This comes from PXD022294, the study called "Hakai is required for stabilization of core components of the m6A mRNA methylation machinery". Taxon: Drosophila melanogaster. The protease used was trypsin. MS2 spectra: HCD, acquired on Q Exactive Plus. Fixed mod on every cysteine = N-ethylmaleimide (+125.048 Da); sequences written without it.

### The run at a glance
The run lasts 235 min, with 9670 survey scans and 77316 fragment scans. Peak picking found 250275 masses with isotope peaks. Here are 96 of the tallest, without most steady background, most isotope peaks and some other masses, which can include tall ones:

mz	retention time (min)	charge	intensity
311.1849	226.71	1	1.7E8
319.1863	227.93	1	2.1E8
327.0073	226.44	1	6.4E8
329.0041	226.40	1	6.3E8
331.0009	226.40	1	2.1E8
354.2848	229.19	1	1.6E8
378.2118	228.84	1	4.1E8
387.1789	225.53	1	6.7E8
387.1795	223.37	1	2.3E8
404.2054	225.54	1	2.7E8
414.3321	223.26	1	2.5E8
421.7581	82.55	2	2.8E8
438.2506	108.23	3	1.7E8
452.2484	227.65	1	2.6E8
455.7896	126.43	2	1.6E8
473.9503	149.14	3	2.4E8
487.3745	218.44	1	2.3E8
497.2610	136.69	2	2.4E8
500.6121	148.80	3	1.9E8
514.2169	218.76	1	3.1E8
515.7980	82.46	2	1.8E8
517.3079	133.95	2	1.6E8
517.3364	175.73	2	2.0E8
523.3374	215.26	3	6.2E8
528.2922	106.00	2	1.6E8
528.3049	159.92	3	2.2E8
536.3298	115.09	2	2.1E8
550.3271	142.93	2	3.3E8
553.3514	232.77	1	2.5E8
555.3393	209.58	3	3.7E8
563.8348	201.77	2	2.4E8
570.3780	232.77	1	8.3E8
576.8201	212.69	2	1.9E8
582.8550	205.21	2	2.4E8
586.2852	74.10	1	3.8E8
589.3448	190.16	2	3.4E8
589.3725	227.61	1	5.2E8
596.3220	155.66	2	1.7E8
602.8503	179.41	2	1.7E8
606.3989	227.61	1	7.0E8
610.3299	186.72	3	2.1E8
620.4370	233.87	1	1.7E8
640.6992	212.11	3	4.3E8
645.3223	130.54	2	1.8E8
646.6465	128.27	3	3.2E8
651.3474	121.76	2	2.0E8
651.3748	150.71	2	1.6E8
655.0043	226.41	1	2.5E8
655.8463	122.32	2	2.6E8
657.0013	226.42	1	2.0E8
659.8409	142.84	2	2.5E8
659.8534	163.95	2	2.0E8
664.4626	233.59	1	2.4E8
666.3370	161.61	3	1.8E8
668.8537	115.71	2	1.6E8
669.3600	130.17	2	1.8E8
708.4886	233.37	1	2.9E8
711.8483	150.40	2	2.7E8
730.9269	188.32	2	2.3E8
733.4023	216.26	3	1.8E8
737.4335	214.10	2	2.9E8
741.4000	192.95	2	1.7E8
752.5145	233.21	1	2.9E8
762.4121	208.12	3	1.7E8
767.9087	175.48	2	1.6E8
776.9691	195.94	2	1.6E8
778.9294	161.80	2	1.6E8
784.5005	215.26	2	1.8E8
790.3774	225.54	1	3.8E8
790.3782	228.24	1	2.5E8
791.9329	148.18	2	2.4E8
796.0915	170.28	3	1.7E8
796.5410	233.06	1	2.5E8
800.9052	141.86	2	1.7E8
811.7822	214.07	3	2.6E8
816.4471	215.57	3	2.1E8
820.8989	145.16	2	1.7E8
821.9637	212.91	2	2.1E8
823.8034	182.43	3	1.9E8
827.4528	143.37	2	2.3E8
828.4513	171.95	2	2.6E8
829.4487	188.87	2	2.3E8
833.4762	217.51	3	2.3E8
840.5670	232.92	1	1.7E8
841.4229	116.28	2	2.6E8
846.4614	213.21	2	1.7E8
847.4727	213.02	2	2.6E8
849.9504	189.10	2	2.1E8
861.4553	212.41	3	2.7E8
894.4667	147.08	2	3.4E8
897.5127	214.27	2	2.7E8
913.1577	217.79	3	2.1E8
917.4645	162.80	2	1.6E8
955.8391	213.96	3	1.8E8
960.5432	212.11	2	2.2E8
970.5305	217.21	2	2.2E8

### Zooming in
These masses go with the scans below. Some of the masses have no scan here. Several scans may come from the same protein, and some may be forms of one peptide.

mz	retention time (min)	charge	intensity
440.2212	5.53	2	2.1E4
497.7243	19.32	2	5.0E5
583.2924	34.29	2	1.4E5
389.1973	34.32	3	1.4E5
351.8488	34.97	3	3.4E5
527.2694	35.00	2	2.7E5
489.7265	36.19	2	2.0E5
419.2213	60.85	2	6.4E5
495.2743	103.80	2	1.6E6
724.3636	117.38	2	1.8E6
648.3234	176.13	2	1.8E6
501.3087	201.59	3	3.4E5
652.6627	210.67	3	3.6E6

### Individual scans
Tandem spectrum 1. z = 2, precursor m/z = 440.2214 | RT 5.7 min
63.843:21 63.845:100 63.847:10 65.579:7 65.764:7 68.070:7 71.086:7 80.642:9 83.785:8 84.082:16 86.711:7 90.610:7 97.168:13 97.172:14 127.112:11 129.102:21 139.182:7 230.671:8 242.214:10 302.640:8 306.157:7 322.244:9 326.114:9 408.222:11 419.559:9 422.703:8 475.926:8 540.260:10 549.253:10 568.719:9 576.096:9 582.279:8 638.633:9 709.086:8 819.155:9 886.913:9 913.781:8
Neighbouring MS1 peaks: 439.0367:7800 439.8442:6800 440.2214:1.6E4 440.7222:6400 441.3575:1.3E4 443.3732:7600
Rank 1: no peptide assigned

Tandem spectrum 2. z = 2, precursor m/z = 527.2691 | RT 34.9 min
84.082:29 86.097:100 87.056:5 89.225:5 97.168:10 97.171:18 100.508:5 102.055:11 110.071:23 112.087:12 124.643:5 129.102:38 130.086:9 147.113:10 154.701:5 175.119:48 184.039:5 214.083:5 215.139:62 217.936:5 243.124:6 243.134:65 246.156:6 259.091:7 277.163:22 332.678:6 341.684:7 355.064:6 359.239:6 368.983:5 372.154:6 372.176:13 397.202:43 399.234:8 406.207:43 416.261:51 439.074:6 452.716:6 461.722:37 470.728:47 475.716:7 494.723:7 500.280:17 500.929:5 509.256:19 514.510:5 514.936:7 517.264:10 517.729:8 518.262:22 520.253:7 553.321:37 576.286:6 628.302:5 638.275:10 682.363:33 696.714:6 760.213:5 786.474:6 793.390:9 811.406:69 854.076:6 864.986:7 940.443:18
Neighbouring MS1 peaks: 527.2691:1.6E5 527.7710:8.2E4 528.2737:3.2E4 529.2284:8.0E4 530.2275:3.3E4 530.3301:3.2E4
Rank 1: LEEEHGLAR
ID confidence: 0.99
Protein: Pre-mRNA-splicing factor syf1 homolog (fand, A1Z9G2)
Fragment annotation:
84.082 29 unknown
86.097 100 imm. L/I
87.056 5 unknown
89.225 5 unknown
97.168 10 unknown
97.171 18 unknown
100.508 5 unknown
102.055 11 imm. E
110.071 23 imm. H
112.087 12 imm. R-NH3
124.643 5 unknown
129.102 38 unknown
130.086 9 unknown
147.113 10 unknown
154.701 5 unknown
175.119 48 y1
184.039 5 unknown
214.083 5 unknown
215.139 62 a2
217.936 5 unknown
243.124 6 unknown
243.134 65 b2
246.156 6 y2
259.091 7 EE internal
277.163 22 y5 2+
332.678 6 y6-H2O 2+
341.684 7 y6 2+
355.064 6 unknown
359.239 6 y3
368.983 5 unknown
372.154 6 unknown
372.176 13 b3
397.202 43 y7-H2O 2+
399.234 8 y4-NH3
406.207 43 y7 2+
416.261 51 y4
439.074 6 unknown
452.716 6 unknown
461.722 37 y8-H2O 2+
470.728 47 y8 2+
475.716 7 unknown
494.723 7 unknown
500.280 17 unknown
500.929 5 unknown
509.256 19 unknown
514.510 5 unknown
514.936 7 unknown
517.264 10 unknown
517.729 8 unknown
518.262 22 precursor-H2O 2+
520.253 7 unknown
553.321 37 y5
576.286 6 unknown
628.302 5 unknown
638.275 10 b5
682.363 33 y6
696.714 6 unknown
760.213 5 unknown
786.474 6 unknown
793.390 9 y7-H2O
811.406 69 y7
854.076 6 unknown
864.986 7 unknown
940.443 18 y8

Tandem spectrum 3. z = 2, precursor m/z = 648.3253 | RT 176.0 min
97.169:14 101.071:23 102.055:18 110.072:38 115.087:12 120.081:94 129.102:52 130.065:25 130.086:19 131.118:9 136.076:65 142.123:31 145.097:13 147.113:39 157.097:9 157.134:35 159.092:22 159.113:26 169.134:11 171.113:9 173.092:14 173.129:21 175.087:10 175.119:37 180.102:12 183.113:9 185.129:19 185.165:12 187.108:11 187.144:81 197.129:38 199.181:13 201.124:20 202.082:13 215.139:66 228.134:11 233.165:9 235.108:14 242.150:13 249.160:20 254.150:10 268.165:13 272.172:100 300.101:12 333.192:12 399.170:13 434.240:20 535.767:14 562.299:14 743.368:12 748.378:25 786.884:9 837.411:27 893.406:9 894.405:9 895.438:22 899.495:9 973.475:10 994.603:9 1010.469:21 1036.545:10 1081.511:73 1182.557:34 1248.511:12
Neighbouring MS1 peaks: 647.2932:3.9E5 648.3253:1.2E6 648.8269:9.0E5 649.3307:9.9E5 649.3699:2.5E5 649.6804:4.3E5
Rank 1: ITADFWQTWK
ID confidence: 0.99
Protein: Pre-mRNA-splicing factor syf1 homolog (fand, A1Z9G2)
Fragment annotation:
97.169 14 unknown
101.071 23 imm. Q
102.055 18 unknown
110.072 38 unknown
115.087 12 unknown
120.081 94 imm. F
129.102 52 y1-H2O
130.065 25 unknown
130.086 19 y1-NH3
131.118 9 unknown
136.076 65 unknown
142.123 31 unknown
145.097 13 unknown
147.113 39 y1
157.097 9 unknown
157.134 35 unknown
159.092 22 imm. W
159.113 26 unknown
169.134 11 unknown
171.113 9 unknown
173.092 14 unknown
173.129 21 unknown
175.087 10 unknown
175.119 37 unknown
180.102 12 unknown
183.113 9 unknown
185.129 19 unknown
185.165 12 unknown
187.108 11 unknown
187.144 81 a2
197.129 38 b2-H2O
199.181 13 unknown
201.124 20 unknown
202.082 13 unknown
215.139 66 b2
228.134 11 unknown
233.165 9 unknown
235.108 14 unknown
242.150 13 unknown
249.160 20 unknown
254.150 10 unknown
268.165 13 b3-H2O
272.172 100 unknown
300.101 12 unknown
333.192 12 y2
399.170 13 unknown
434.240 20 y3
535.767 14 unknown
562.299 14 y4
743.368 12 unknown
748.378 25 y5
786.884 9 unknown
837.411 27 unknown
893.406 9 unknown
894.405 9 unknown
895.438 22 y6
899.495 9 unknown
973.475 10 unknown
994.603 9 unknown
1010.469 21 y7
1036.545 10 unknown
1081.511 73 y8
1182.557 34 y9
1248.511 12 unknown

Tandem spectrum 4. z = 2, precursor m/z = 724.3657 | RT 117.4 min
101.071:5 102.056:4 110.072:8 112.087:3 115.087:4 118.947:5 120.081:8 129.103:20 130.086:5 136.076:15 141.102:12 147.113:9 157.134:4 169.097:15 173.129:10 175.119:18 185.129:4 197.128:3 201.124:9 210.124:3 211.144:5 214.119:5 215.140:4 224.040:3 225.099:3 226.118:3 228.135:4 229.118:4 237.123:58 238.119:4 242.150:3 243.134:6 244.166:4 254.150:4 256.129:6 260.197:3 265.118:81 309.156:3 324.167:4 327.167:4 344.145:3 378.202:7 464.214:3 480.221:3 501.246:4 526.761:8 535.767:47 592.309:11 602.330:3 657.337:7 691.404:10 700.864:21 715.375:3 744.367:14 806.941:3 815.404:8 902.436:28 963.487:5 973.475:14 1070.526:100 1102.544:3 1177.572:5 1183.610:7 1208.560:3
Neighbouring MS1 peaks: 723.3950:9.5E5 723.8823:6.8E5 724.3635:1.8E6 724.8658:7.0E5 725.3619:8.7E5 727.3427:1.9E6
Rank 1: TYLPASASGVYYR
ID confidence: 0.99
Protein: Dolichyl-diphosphooligosaccharide--protein glycosyltransferase subunit 1 (CG33303-RA, R9S0M5)
Fragment annotation:
101.071 5 unknown
102.056 4 unknown
110.072 8 unknown
112.087 3 imm. R-NH3
115.087 4 unknown
118.947 5 unknown
120.081 8 unknown
129.103 20 unknown
130.086 5 unknown
136.076 15 imm. Y
141.102 12 PA-CO internal
147.113 9 unknown
157.134 4 unknown
169.097 15 PA internal
173.129 10 unknown
175.119 18 y1
185.129 4 unknown
197.128 3 unknown
201.124 9 unknown
210.124 3 unknown
211.144 5 LP internal
214.119 5 unknown
215.140 4 unknown
224.040 3 unknown
225.099 3 unknown
226.118 3 unknown
228.135 4 unknown
229.118 4 unknown
237.123 58 a2
238.119 4 PAS-H2O internal
242.150 3 unknown
243.134 6 unknown
244.166 4 unknown
254.150 4 unknown
256.129 6 PAS internal
260.197 3 unknown
265.118 81 b2
309.156 3 unknown
324.167 4 unknown
327.167 4 PASA internal
344.145 3 unknown
378.202 7 b3
464.214 3 unknown
480.221 3 unknown
501.246 4 y3
526.761 8 y10-H2O 2+
535.767 47 y10 2+
592.309 11 y11 2+
602.330 3 unknown
657.337 7 y5
691.404 10 unknown
700.864 21 unknown
715.375 3 unknown
744.367 14 y6
806.941 3 unknown
815.404 8 y7
902.436 28 y8
963.487 5 unknown
973.475 14 y9
1070.526 100 y10
1102.544 3 unknown
1177.572 5 unknown
1183.610 7 y11
1208.560 3 unknown

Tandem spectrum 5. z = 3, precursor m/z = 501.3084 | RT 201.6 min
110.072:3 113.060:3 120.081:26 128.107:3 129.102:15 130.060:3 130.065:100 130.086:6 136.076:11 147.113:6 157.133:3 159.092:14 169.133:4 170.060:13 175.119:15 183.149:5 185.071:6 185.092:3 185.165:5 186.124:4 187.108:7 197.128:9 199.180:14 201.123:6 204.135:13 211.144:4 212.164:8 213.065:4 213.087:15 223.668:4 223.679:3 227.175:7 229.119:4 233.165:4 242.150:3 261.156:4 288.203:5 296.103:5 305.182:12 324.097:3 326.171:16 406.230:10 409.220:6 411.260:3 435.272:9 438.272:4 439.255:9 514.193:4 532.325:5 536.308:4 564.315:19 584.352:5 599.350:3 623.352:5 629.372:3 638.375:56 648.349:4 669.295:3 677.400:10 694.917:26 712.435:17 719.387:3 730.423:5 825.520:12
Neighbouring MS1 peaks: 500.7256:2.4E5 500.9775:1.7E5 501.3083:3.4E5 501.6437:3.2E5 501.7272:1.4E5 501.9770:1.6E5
Rank 1: LLSRLELIEFLR
ID confidence: 0.99
Protein: Large subunit GTPase 1 homolog (Ns3, Q9W590)
Fragment annotation:
110.072 3 unknown
113.060 3 unknown
120.081 26 imm. F
128.107 3 unknown
129.102 15 unknown
130.060 3 unknown
130.065 100 unknown
130.086 6 unknown
136.076 11 unknown
147.113 6 unknown
157.133 3 unknown
159.092 14 unknown
169.133 4 unknown
170.060 13 unknown
175.119 15 y1
183.149 5 unknown
185.071 6 unknown
185.092 3 unknown
185.165 5 unknown
186.124 4 unknown
187.108 7 unknown
197.128 9 unknown
199.180 14 a2
201.123 6 unknown
204.135 13 unknown
211.144 4 unknown
212.164 8 unknown
213.065 4 unknown
213.087 15 unknown
223.668 4 unknown
223.679 3 unknown
227.175 7 b2
229.119 4 unknown
233.165 4 unknown
242.150 3 unknown
261.156 4 unknown
288.203 5 y2
296.103 5 unknown
305.182 12 unknown
324.097 3 unknown
326.171 16 unknown
406.230 10 unknown
409.220 6 unknown
411.260 3 unknown
435.272 9 y3
438.272 4 unknown
439.255 9 unknown
514.193 4 unknown
532.325 5 unknown
536.308 4 unknown
564.315 19 y4
584.352 5 unknown
599.350 3 b10-NH3 2+
623.352 5 unknown
629.372 3 y10-H2O 2+
638.375 56 y10 2+
648.349 4 unknown
669.295 3 unknown
677.400 10 y5
694.917 26 y11 2+
712.435 17 b6
719.387 3 unknown
730.423 5 unknown
825.520 12 b7

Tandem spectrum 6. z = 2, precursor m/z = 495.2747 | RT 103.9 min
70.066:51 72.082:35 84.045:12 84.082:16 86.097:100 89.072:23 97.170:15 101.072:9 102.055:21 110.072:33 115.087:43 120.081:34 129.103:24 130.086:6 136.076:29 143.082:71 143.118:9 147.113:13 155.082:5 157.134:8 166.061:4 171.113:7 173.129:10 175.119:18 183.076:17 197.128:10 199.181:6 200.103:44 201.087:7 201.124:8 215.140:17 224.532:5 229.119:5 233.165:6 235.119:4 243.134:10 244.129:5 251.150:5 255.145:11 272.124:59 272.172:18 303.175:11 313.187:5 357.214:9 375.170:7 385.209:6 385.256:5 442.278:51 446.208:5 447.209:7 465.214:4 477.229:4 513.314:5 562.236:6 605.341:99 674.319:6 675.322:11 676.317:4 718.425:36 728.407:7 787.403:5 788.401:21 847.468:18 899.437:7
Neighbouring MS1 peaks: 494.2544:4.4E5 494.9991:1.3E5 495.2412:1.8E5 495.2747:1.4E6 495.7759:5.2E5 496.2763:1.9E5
Rank 1: AAEIYGLPR
ID confidence: 0.99
Protein: Pre-mRNA-splicing factor syf1 homolog (fand, A1Z9G2)
Fragment annotation:
70.066 51 imm. P
72.082 35 unknown
84.045 12 imm. E-H2O
84.082 16 unknown
86.097 100 imm. L/I
89.072 23 unknown
97.170 15 unknown
101.072 9 unknown
102.055 21 imm. E
110.072 33 unknown
115.087 43 a2
120.081 34 unknown
129.103 24 unknown
130.086 6 unknown
136.076 29 imm. Y
143.082 71 b2
143.118 9 GL-CO internal
147.113 13 unknown
155.082 5 unknown
157.134 8 unknown
166.061 4 unknown
171.113 7 GL internal
173.129 10 unknown
175.119 18 y1
183.076 17 AE-H2O internal
197.128 10 unknown
199.181 6 unknown
200.103 44 unknown
201.087 7 AE internal
201.124 8 unknown
215.140 17 EI-CO internal
224.532 5 unknown
229.119 5 unknown
233.165 6 unknown
235.119 4 unknown
243.134 10 EI internal
244.129 5 a3
251.150 5 unknown
255.145 11 y2-NH3
272.124 59 b3
272.172 18 y2
303.175 11 y5 2+
313.187 5 unknown
357.214 9 a4
375.170 7 unknown
385.209 6 b4
385.256 5 y3
442.278 51 y4
446.208 5 unknown
447.209 7 unknown
465.214 4 unknown
477.229 4 unknown
513.314 5 unknown
562.236 6 unknown
605.341 99 y5
674.319 6 unknown
675.322 11 unknown
676.317 4 unknown
718.425 36 y6
728.407 7 unknown
787.403 5 unknown
788.401 21 unknown
847.468 18 y7
899.437 7 unknown
Probable second peptide in the scan: AQLLDACK [z=2] - 147.11 (y1) | 200.10 (b2) | 313.19 (b3) | 375.17 (y2) | 446.21 (y3) | 674.32 (y5) | 787.40 (y6)

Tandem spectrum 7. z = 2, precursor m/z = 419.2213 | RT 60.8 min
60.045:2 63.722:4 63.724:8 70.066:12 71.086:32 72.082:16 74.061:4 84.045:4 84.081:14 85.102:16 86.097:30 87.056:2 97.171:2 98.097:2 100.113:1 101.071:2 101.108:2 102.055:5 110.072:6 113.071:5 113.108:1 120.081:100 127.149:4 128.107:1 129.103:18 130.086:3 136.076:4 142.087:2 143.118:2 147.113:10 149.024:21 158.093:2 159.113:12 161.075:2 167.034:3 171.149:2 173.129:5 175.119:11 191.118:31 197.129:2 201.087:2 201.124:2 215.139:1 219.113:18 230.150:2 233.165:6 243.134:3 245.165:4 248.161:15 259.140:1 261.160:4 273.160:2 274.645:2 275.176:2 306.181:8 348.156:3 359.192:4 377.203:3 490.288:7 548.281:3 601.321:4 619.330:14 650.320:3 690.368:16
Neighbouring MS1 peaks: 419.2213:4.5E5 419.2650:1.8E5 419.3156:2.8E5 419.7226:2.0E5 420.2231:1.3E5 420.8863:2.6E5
Rank 1: FAELETK
ID confidence: 0.99
Protein: Pre-mRNA-splicing factor syf1 homolog (fand, A1Z9G2)
Fragment annotation:
60.045 2 unknown
63.722 4 unknown
63.724 8 unknown
70.066 12 unknown
71.086 32 unknown
72.082 16 unknown
74.061 4 imm. T
84.045 4 imm. E-H2O
84.081 14 imm. K-NH3
85.102 16 unknown
86.097 30 imm. L/I
87.056 2 unknown
97.171 2 unknown
98.097 2 unknown
100.113 1 unknown
101.071 2 unknown
101.108 2 imm. K
102.055 5 imm. E
110.072 6 unknown
113.071 5 unknown
113.108 1 unknown
120.081 100 imm. F
127.149 4 unknown
128.107 1 unknown
129.103 18 y1-H2O
130.086 3 y1-NH3
136.076 4 unknown
142.087 2 unknown
143.118 2 unknown
147.113 10 y1
149.024 21 unknown
158.093 2 unknown
159.113 12 unknown
161.075 2 unknown
167.034 3 unknown
171.149 2 unknown
173.129 5 unknown
175.119 11 unknown
191.118 31 a2
197.129 2 unknown
201.087 2 AE internal
201.124 2 unknown
215.139 1 EL-CO internal
219.113 18 b2
230.150 2 y2-H2O
233.165 6 unknown
243.134 3 EL internal
245.165 4 unknown
248.161 15 y2
259.140 1 unknown
261.160 4 unknown
273.160 2 unknown
274.645 2 unknown
275.176 2 unknown
306.181 8 unknown
348.156 3 b3
359.192 4 y3-H2O
377.203 3 y3
490.288 7 y4
548.281 3 unknown
601.321 4 y5-H2O
619.330 14 y5
650.320 3 unknown
690.368 16 y6

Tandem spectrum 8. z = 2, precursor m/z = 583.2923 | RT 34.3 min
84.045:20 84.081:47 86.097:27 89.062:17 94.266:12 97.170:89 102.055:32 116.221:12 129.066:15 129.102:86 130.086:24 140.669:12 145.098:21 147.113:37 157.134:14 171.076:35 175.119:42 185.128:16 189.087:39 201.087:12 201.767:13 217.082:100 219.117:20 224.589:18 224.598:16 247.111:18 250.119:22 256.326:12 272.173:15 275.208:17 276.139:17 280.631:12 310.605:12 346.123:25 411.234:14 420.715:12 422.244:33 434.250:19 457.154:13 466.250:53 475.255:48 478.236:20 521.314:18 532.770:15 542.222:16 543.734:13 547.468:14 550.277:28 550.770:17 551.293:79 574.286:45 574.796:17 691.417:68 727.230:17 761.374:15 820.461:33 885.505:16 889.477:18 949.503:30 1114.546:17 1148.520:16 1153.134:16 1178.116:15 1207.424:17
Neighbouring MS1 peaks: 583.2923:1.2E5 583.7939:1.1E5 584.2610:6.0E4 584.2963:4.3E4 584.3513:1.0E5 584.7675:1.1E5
Rank 1: TDEEGLVM[Oxidation]KK
ID confidence: 0.99
Protein: Pre-mRNA-splicing factor syf1 homolog (fand, A1Z9G2)
Fragment annotation:
84.045 20 imm. E-H2O
84.081 47 imm. K-NH3
86.097 27 imm. L/I
89.062 17 unknown
94.266 12 unknown
97.170 89 unknown
102.055 32 imm. E
116.221 12 unknown
129.066 15 unknown
129.102 86 y1-H2O
130.086 24 y1-NH3
140.669 12 unknown
145.098 21 unknown
147.113 37 y1
157.134 14 unknown
171.076 35 unknown
175.119 42 unknown
185.128 16 unknown
189.087 39 a2
201.087 12 unknown
201.767 13 unknown
217.082 100 b2
219.117 20 unknown
224.589 18 unknown
224.598 16 unknown
247.111 18 unknown
250.119 22 unknown
256.326 12 unknown
272.173 15 unknown
275.208 17 y2
276.139 17 unknown
280.631 12 unknown
310.605 12 unknown
346.123 25 b3
411.234 14 unknown
420.715 12 unknown
422.244 33 y3
434.250 19 unknown
457.154 13 b4-H2O
466.250 53 y8-H2O 2+
475.255 48 y8 2+
478.236 20 unknown
521.314 18 y4
532.770 15 y9 2+
542.222 16 unknown
543.734 13 unknown
547.468 14 unknown
550.277 28 unknown
550.770 17 unknown
551.293 79 precursor-CH4SO 2+
574.286 45 precursor-H2O 2+
574.796 17 unknown
691.417 68 y6
727.230 17 unknown
761.374 15 unknown
820.461 33 y7
885.505 16 y8-CH4SO
889.477 18 unknown
949.503 30 y8
1114.546 17 unknown
1148.520 16 unknown
1153.134 16 unknown
1178.116 15 unknown
1207.424 17 unknown

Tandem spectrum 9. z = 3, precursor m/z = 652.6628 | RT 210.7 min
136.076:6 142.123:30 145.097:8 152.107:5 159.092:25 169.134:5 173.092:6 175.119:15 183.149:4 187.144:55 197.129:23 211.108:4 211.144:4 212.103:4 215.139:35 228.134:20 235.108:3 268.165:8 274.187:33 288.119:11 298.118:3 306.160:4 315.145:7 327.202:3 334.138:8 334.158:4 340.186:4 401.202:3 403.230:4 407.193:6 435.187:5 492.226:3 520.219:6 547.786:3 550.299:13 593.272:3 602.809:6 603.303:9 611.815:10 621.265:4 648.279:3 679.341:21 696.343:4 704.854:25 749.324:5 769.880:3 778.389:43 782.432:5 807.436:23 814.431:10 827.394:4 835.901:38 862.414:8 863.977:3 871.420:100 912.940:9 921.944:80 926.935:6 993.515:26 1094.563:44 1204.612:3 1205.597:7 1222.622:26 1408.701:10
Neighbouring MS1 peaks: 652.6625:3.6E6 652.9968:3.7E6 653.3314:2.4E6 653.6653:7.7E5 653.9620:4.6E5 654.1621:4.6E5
Compared with scan 3, this peptide measures about 660.33 Da heavier. Recurring here: scan 3's b2. Moved by the same mass: that scan's y1 to 807.44 (y6 here), y2 to 993.52 (y7 here), y3 to 1094.56 (y8 here), y4 to 1222.62 (y9 here), y5 to 1408.70 (y10 here).
Rank 1: ITADFWQTWKEFEVR
ID confidence: 0.99
Protein: Pre-mRNA-splicing factor syf1 homolog (fand, A1Z9G2)
Fragment annotation:
136.076 6 unknown
142.123 30 unknown
145.097 8 TA-CO internal
152.107 5 unknown
159.092 25 imm. W
169.134 5 unknown
173.092 6 TA internal
175.119 15 y1
183.149 4 unknown
187.144 55 a2
197.129 23 b2-H2O
211.108 4 unknown
211.144 4 unknown
212.103 4 unknown
215.139 35 b2
228.134 20 unknown
235.108 3 unknown
268.165 8 b3-H2O
274.187 33 y2
288.119 11 TAD internal
298.118 3 unknown
306.160 4 FW-CO internal
315.145 7 WQ internal
327.202 3 unknown
334.138 8 ADF internal
334.158 4 FW internal
340.186 4 unknown
401.202 3 b4
403.230 4 y3
407.193 6 unknown
435.187 5 TADF internal
492.226 3 unknown
520.219 6 ADFW internal
547.786 3 y8 2+
550.299 13 y4
593.272 3 unknown
602.809 6 y9-H2O 2+
603.303 9 y9-NH3 2+
611.815 10 y9 2+
621.265 4 unknown
648.279 3 unknown
679.341 21 y5
696.343 4 y10-NH3 2+
704.854 25 y10 2+
749.324 5 unknown
769.880 3 y11-NH3 2+
778.389 43 y11 2+
782.432 5 unknown
807.436 23 y6
814.431 10 unknown
827.394 4 y12-NH3 2+
835.901 38 y12 2+
862.414 8 b7
863.977 3 unknown
871.420 100 y13 2+
912.940 9 y14-H2O 2+
921.944 80 y14 2+
926.935 6 unknown
993.515 26 y7
1094.563 44 y8
1204.612 3 y9-H2O
1205.597 7 y9-NH3
1222.622 26 y9
1408.701 10 y10

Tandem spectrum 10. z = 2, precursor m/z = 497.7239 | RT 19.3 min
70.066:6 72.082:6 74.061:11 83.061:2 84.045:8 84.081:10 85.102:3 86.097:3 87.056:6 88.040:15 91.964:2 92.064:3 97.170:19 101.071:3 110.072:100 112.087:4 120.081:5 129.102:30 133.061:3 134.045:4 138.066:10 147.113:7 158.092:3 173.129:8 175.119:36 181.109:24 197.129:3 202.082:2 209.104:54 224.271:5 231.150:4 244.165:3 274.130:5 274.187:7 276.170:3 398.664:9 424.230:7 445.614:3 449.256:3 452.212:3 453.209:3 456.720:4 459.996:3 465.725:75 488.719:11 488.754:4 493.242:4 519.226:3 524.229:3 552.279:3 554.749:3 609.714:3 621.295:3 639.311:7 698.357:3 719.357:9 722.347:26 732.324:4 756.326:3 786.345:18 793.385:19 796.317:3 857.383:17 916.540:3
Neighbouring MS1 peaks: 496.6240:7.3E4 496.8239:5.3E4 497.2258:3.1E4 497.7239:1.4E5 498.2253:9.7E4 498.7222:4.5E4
Rank 1: HAM[Oxidation]SVYDR
ID confidence: 0.99
Protein: Pre-mRNA-splicing factor syf1 homolog (fand, A1Z9G2)
Fragment annotation:
70.066 6 unknown
72.082 6 imm. V
74.061 11 unknown
83.061 2 unknown
84.045 8 unknown
84.081 10 unknown
85.102 3 unknown
86.097 3 unknown
87.056 6 unknown
88.040 15 imm. D
91.964 2 unknown
92.064 3 unknown
97.170 19 unknown
101.071 3 unknown
110.072 100 imm. H
112.087 4 imm. R-NH3
120.081 5 unknown
129.102 30 unknown
133.061 3 unknown
134.045 4 unknown
138.066 10 unknown
147.113 7 unknown
158.092 3 y1-NH3
173.129 8 unknown
175.119 36 y1
181.109 24 a2
197.129 3 unknown
202.082 2 unknown
209.104 54 b2
224.271 5 unknown
231.150 4 unknown
244.165 3 unknown
274.130 5 unknown
274.187 7 unknown
276.170 3 unknown
398.664 9 unknown
424.230 7 unknown
445.614 3 unknown
449.256 3 unknown
452.212 3 unknown
453.209 3 y3
456.720 4 unknown
459.996 3 unknown
465.725 75 precursor-CH4SO 2+
488.719 11 precursor-H2O 2+
488.754 4 unknown
493.242 4 unknown
519.226 3 unknown
524.229 3 b5-H2O
552.279 3 y4
554.749 3 unknown
609.714 3 unknown
621.295 3 y5-H2O
639.311 7 y5
698.357 3 unknown
719.357 9 unknown
722.347 26 y6-CH4SO
732.324 4 unknown
756.326 3 unknown
786.345 18 y6
793.385 19 y7-CH4SO
796.317 3 unknown
857.383 17 y7
916.540 3 unknown

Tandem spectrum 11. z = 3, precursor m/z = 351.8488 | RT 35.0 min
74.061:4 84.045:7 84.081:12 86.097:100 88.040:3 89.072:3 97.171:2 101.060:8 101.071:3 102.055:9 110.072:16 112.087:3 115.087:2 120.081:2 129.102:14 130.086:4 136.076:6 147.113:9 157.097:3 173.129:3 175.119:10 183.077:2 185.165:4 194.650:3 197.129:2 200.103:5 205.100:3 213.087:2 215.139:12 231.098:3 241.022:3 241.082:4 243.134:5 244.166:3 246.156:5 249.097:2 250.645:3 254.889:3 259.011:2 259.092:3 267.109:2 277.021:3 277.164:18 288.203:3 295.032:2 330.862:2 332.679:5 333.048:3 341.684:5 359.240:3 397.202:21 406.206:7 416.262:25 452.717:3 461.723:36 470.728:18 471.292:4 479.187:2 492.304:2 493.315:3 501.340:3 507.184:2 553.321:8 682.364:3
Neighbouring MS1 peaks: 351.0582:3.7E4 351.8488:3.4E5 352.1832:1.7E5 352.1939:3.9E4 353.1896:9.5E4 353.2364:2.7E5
Same neutral mass as scan 2, in a different charge state and at about the same time. Recurring here: scan 2's y3, y4, y5, y5 2+, y6, y6 2+, y7 2+ and y8 2+.
Rank 1: LEEEHGLAR
ID confidence: 0.99
Protein: Pre-mRNA-splicing factor syf1 homolog (fand, A1Z9G2)
Fragment annotation:
74.061 4 unknown
84.045 7 imm. E-H2O
84.081 12 unknown
86.097 100 imm. L/I
88.040 3 unknown
89.072 3 unknown
97.171 2 unknown
101.060 8 unknown
101.071 3 unknown
102.055 9 imm. E
110.072 16 imm. H
112.087 3 imm. R-NH3
115.087 2 unknown
120.081 2 unknown
129.102 14 unknown
130.086 4 unknown
136.076 6 unknown
147.113 9 unknown
157.097 3 unknown
173.129 3 unknown
175.119 10 y1
183.077 2 unknown
185.165 4 unknown
194.650 3 unknown
197.129 2 unknown
200.103 5 unknown
205.100 3 unknown
213.087 2 unknown
215.139 12 a2
231.098 3 EE-CO internal
241.022 3 unknown
241.082 4 EE-H2O internal
243.134 5 b2
244.166 3 unknown
246.156 5 y2
249.097 2 EH-H2O internal
250.645 3 unknown
254.889 3 unknown
259.011 2 unknown
259.092 3 EE internal
267.109 2 EH internal
277.021 3 unknown
277.164 18 y5 2+
288.203 3 unknown
295.032 2 unknown
330.862 2 unknown
332.679 5 y6-H2O 2+
333.048 3 unknown
341.684 5 y6 2+
359.240 3 y3
397.202 21 y7-H2O 2+
406.206 7 y7 2+
416.262 25 y4
452.717 3 unknown
461.723 36 y8-H2O 2+
470.728 18 y8 2+
471.292 4 unknown
479.187 2 unknown
492.304 2 unknown
493.315 3 unknown
501.340 3 unknown
507.184 2 unknown
553.321 8 y5
682.364 3 y6

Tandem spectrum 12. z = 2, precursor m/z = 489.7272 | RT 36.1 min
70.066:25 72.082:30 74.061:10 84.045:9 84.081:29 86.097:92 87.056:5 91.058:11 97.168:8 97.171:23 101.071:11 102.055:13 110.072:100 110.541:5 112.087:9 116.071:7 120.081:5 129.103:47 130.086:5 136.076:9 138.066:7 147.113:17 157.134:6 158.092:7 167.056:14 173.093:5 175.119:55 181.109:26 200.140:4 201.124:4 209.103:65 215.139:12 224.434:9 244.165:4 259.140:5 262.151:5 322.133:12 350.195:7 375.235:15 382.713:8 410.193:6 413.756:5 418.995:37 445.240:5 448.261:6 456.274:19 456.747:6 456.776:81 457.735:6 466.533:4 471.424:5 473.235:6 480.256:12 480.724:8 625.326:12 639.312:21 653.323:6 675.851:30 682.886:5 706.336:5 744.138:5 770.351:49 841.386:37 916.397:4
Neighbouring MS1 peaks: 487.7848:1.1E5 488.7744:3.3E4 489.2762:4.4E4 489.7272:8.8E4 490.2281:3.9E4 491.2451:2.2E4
Relative to scan 10, this peptide measures about 15.99 Da lighter. Shared peaks include that scan's b2, y1 and y5. Shifted by that mass: that scan's y6 to 770.35, y7 to 841.39.
Rank 1: HAMSVYDR
ID confidence: 0.98
Protein: Pre-mRNA-splicing factor syf1 homolog (fand, A1Z9G2)
Fragment annotation:
70.066 25 unknown
72.082 30 imm. V
74.061 10 unknown
84.045 9 unknown
84.081 29 unknown
86.097 92 unknown
87.056 5 unknown
91.058 11 unknown
97.168 8 unknown
97.171 23 unknown
101.071 11 unknown
102.055 13 unknown
110.072 100 imm. H
110.541 5 unknown
112.087 9 imm. R-NH3
116.071 7 unknown
120.081 5 unknown
129.103 47 unknown
130.086 5 unknown
136.076 9 imm. Y
138.066 7 unknown
147.113 17 unknown
157.134 6 unknown
158.092 7 y1-NH3
167.056 14 unknown
173.093 5 unknown
175.119 55 y1
181.109 26 a2
200.140 4 unknown
201.124 4 unknown
209.103 65 b2
215.139 12 unknown
224.434 9 unknown
244.165 4 unknown
259.140 5 unknown
262.151 5 unknown
322.133 12 b3-H2O
350.195 7 unknown
375.235 15 unknown
382.713 8 unknown
410.193 6 unknown
413.756 5 unknown
418.995 37 unknown
445.240 5 unknown
448.261 6 unknown
456.274 19 unknown
456.747 6 unknown
456.776 81 unknown
457.735 6 unknown
466.533 4 unknown
471.424 5 unknown
473.235 6 unknown
480.256 12 unknown
480.724 8 precursor-H2O 2+
625.326 12 unknown
639.312 21 y5
653.323 6 unknown
675.851 30 unknown
682.886 5 unknown
706.336 5 unknown
744.138 5 unknown
770.351 49 y6
841.386 37 y7
916.397 4 unknown

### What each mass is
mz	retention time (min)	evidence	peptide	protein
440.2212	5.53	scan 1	unassigned	-
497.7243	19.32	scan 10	HAM[Oxidation]SVYDR	fand
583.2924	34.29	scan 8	TDEEGLVM[Oxidation]KK	fand
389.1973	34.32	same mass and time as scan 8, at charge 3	TDEEGLVM[Oxidation]KK	fand
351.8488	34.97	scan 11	LEEEHGLAR	fand
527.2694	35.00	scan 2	LEEEHGLAR	fand
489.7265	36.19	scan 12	HAMSVYDR	fand
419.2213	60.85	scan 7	FAELETK	fand
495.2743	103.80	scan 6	AAEIYGLPR	fand
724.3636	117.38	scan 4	TYLPASASGVYYR	Dolichyl-diphosphooligosaccharide--protein glycosyltransferase subunit 1 (R9S0M5)
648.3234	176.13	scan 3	ITADFWQTWK	fand
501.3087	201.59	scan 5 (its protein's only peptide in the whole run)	LLSRLELIEFLR	Ns3 (rests on one peptide)
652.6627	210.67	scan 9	ITADFWQTWKEFEVR	fand

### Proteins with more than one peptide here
- Scans 2, 3, 6, 7, 8, 9, 10, 11 and 12: 7 peptides of Pre-mRNA-splicing factor syf1 homolog (fand, A1Z9G2). These scans cover residues 601-617, 638-646, 670-676, 698-712 and 847-856 of its 883 residues.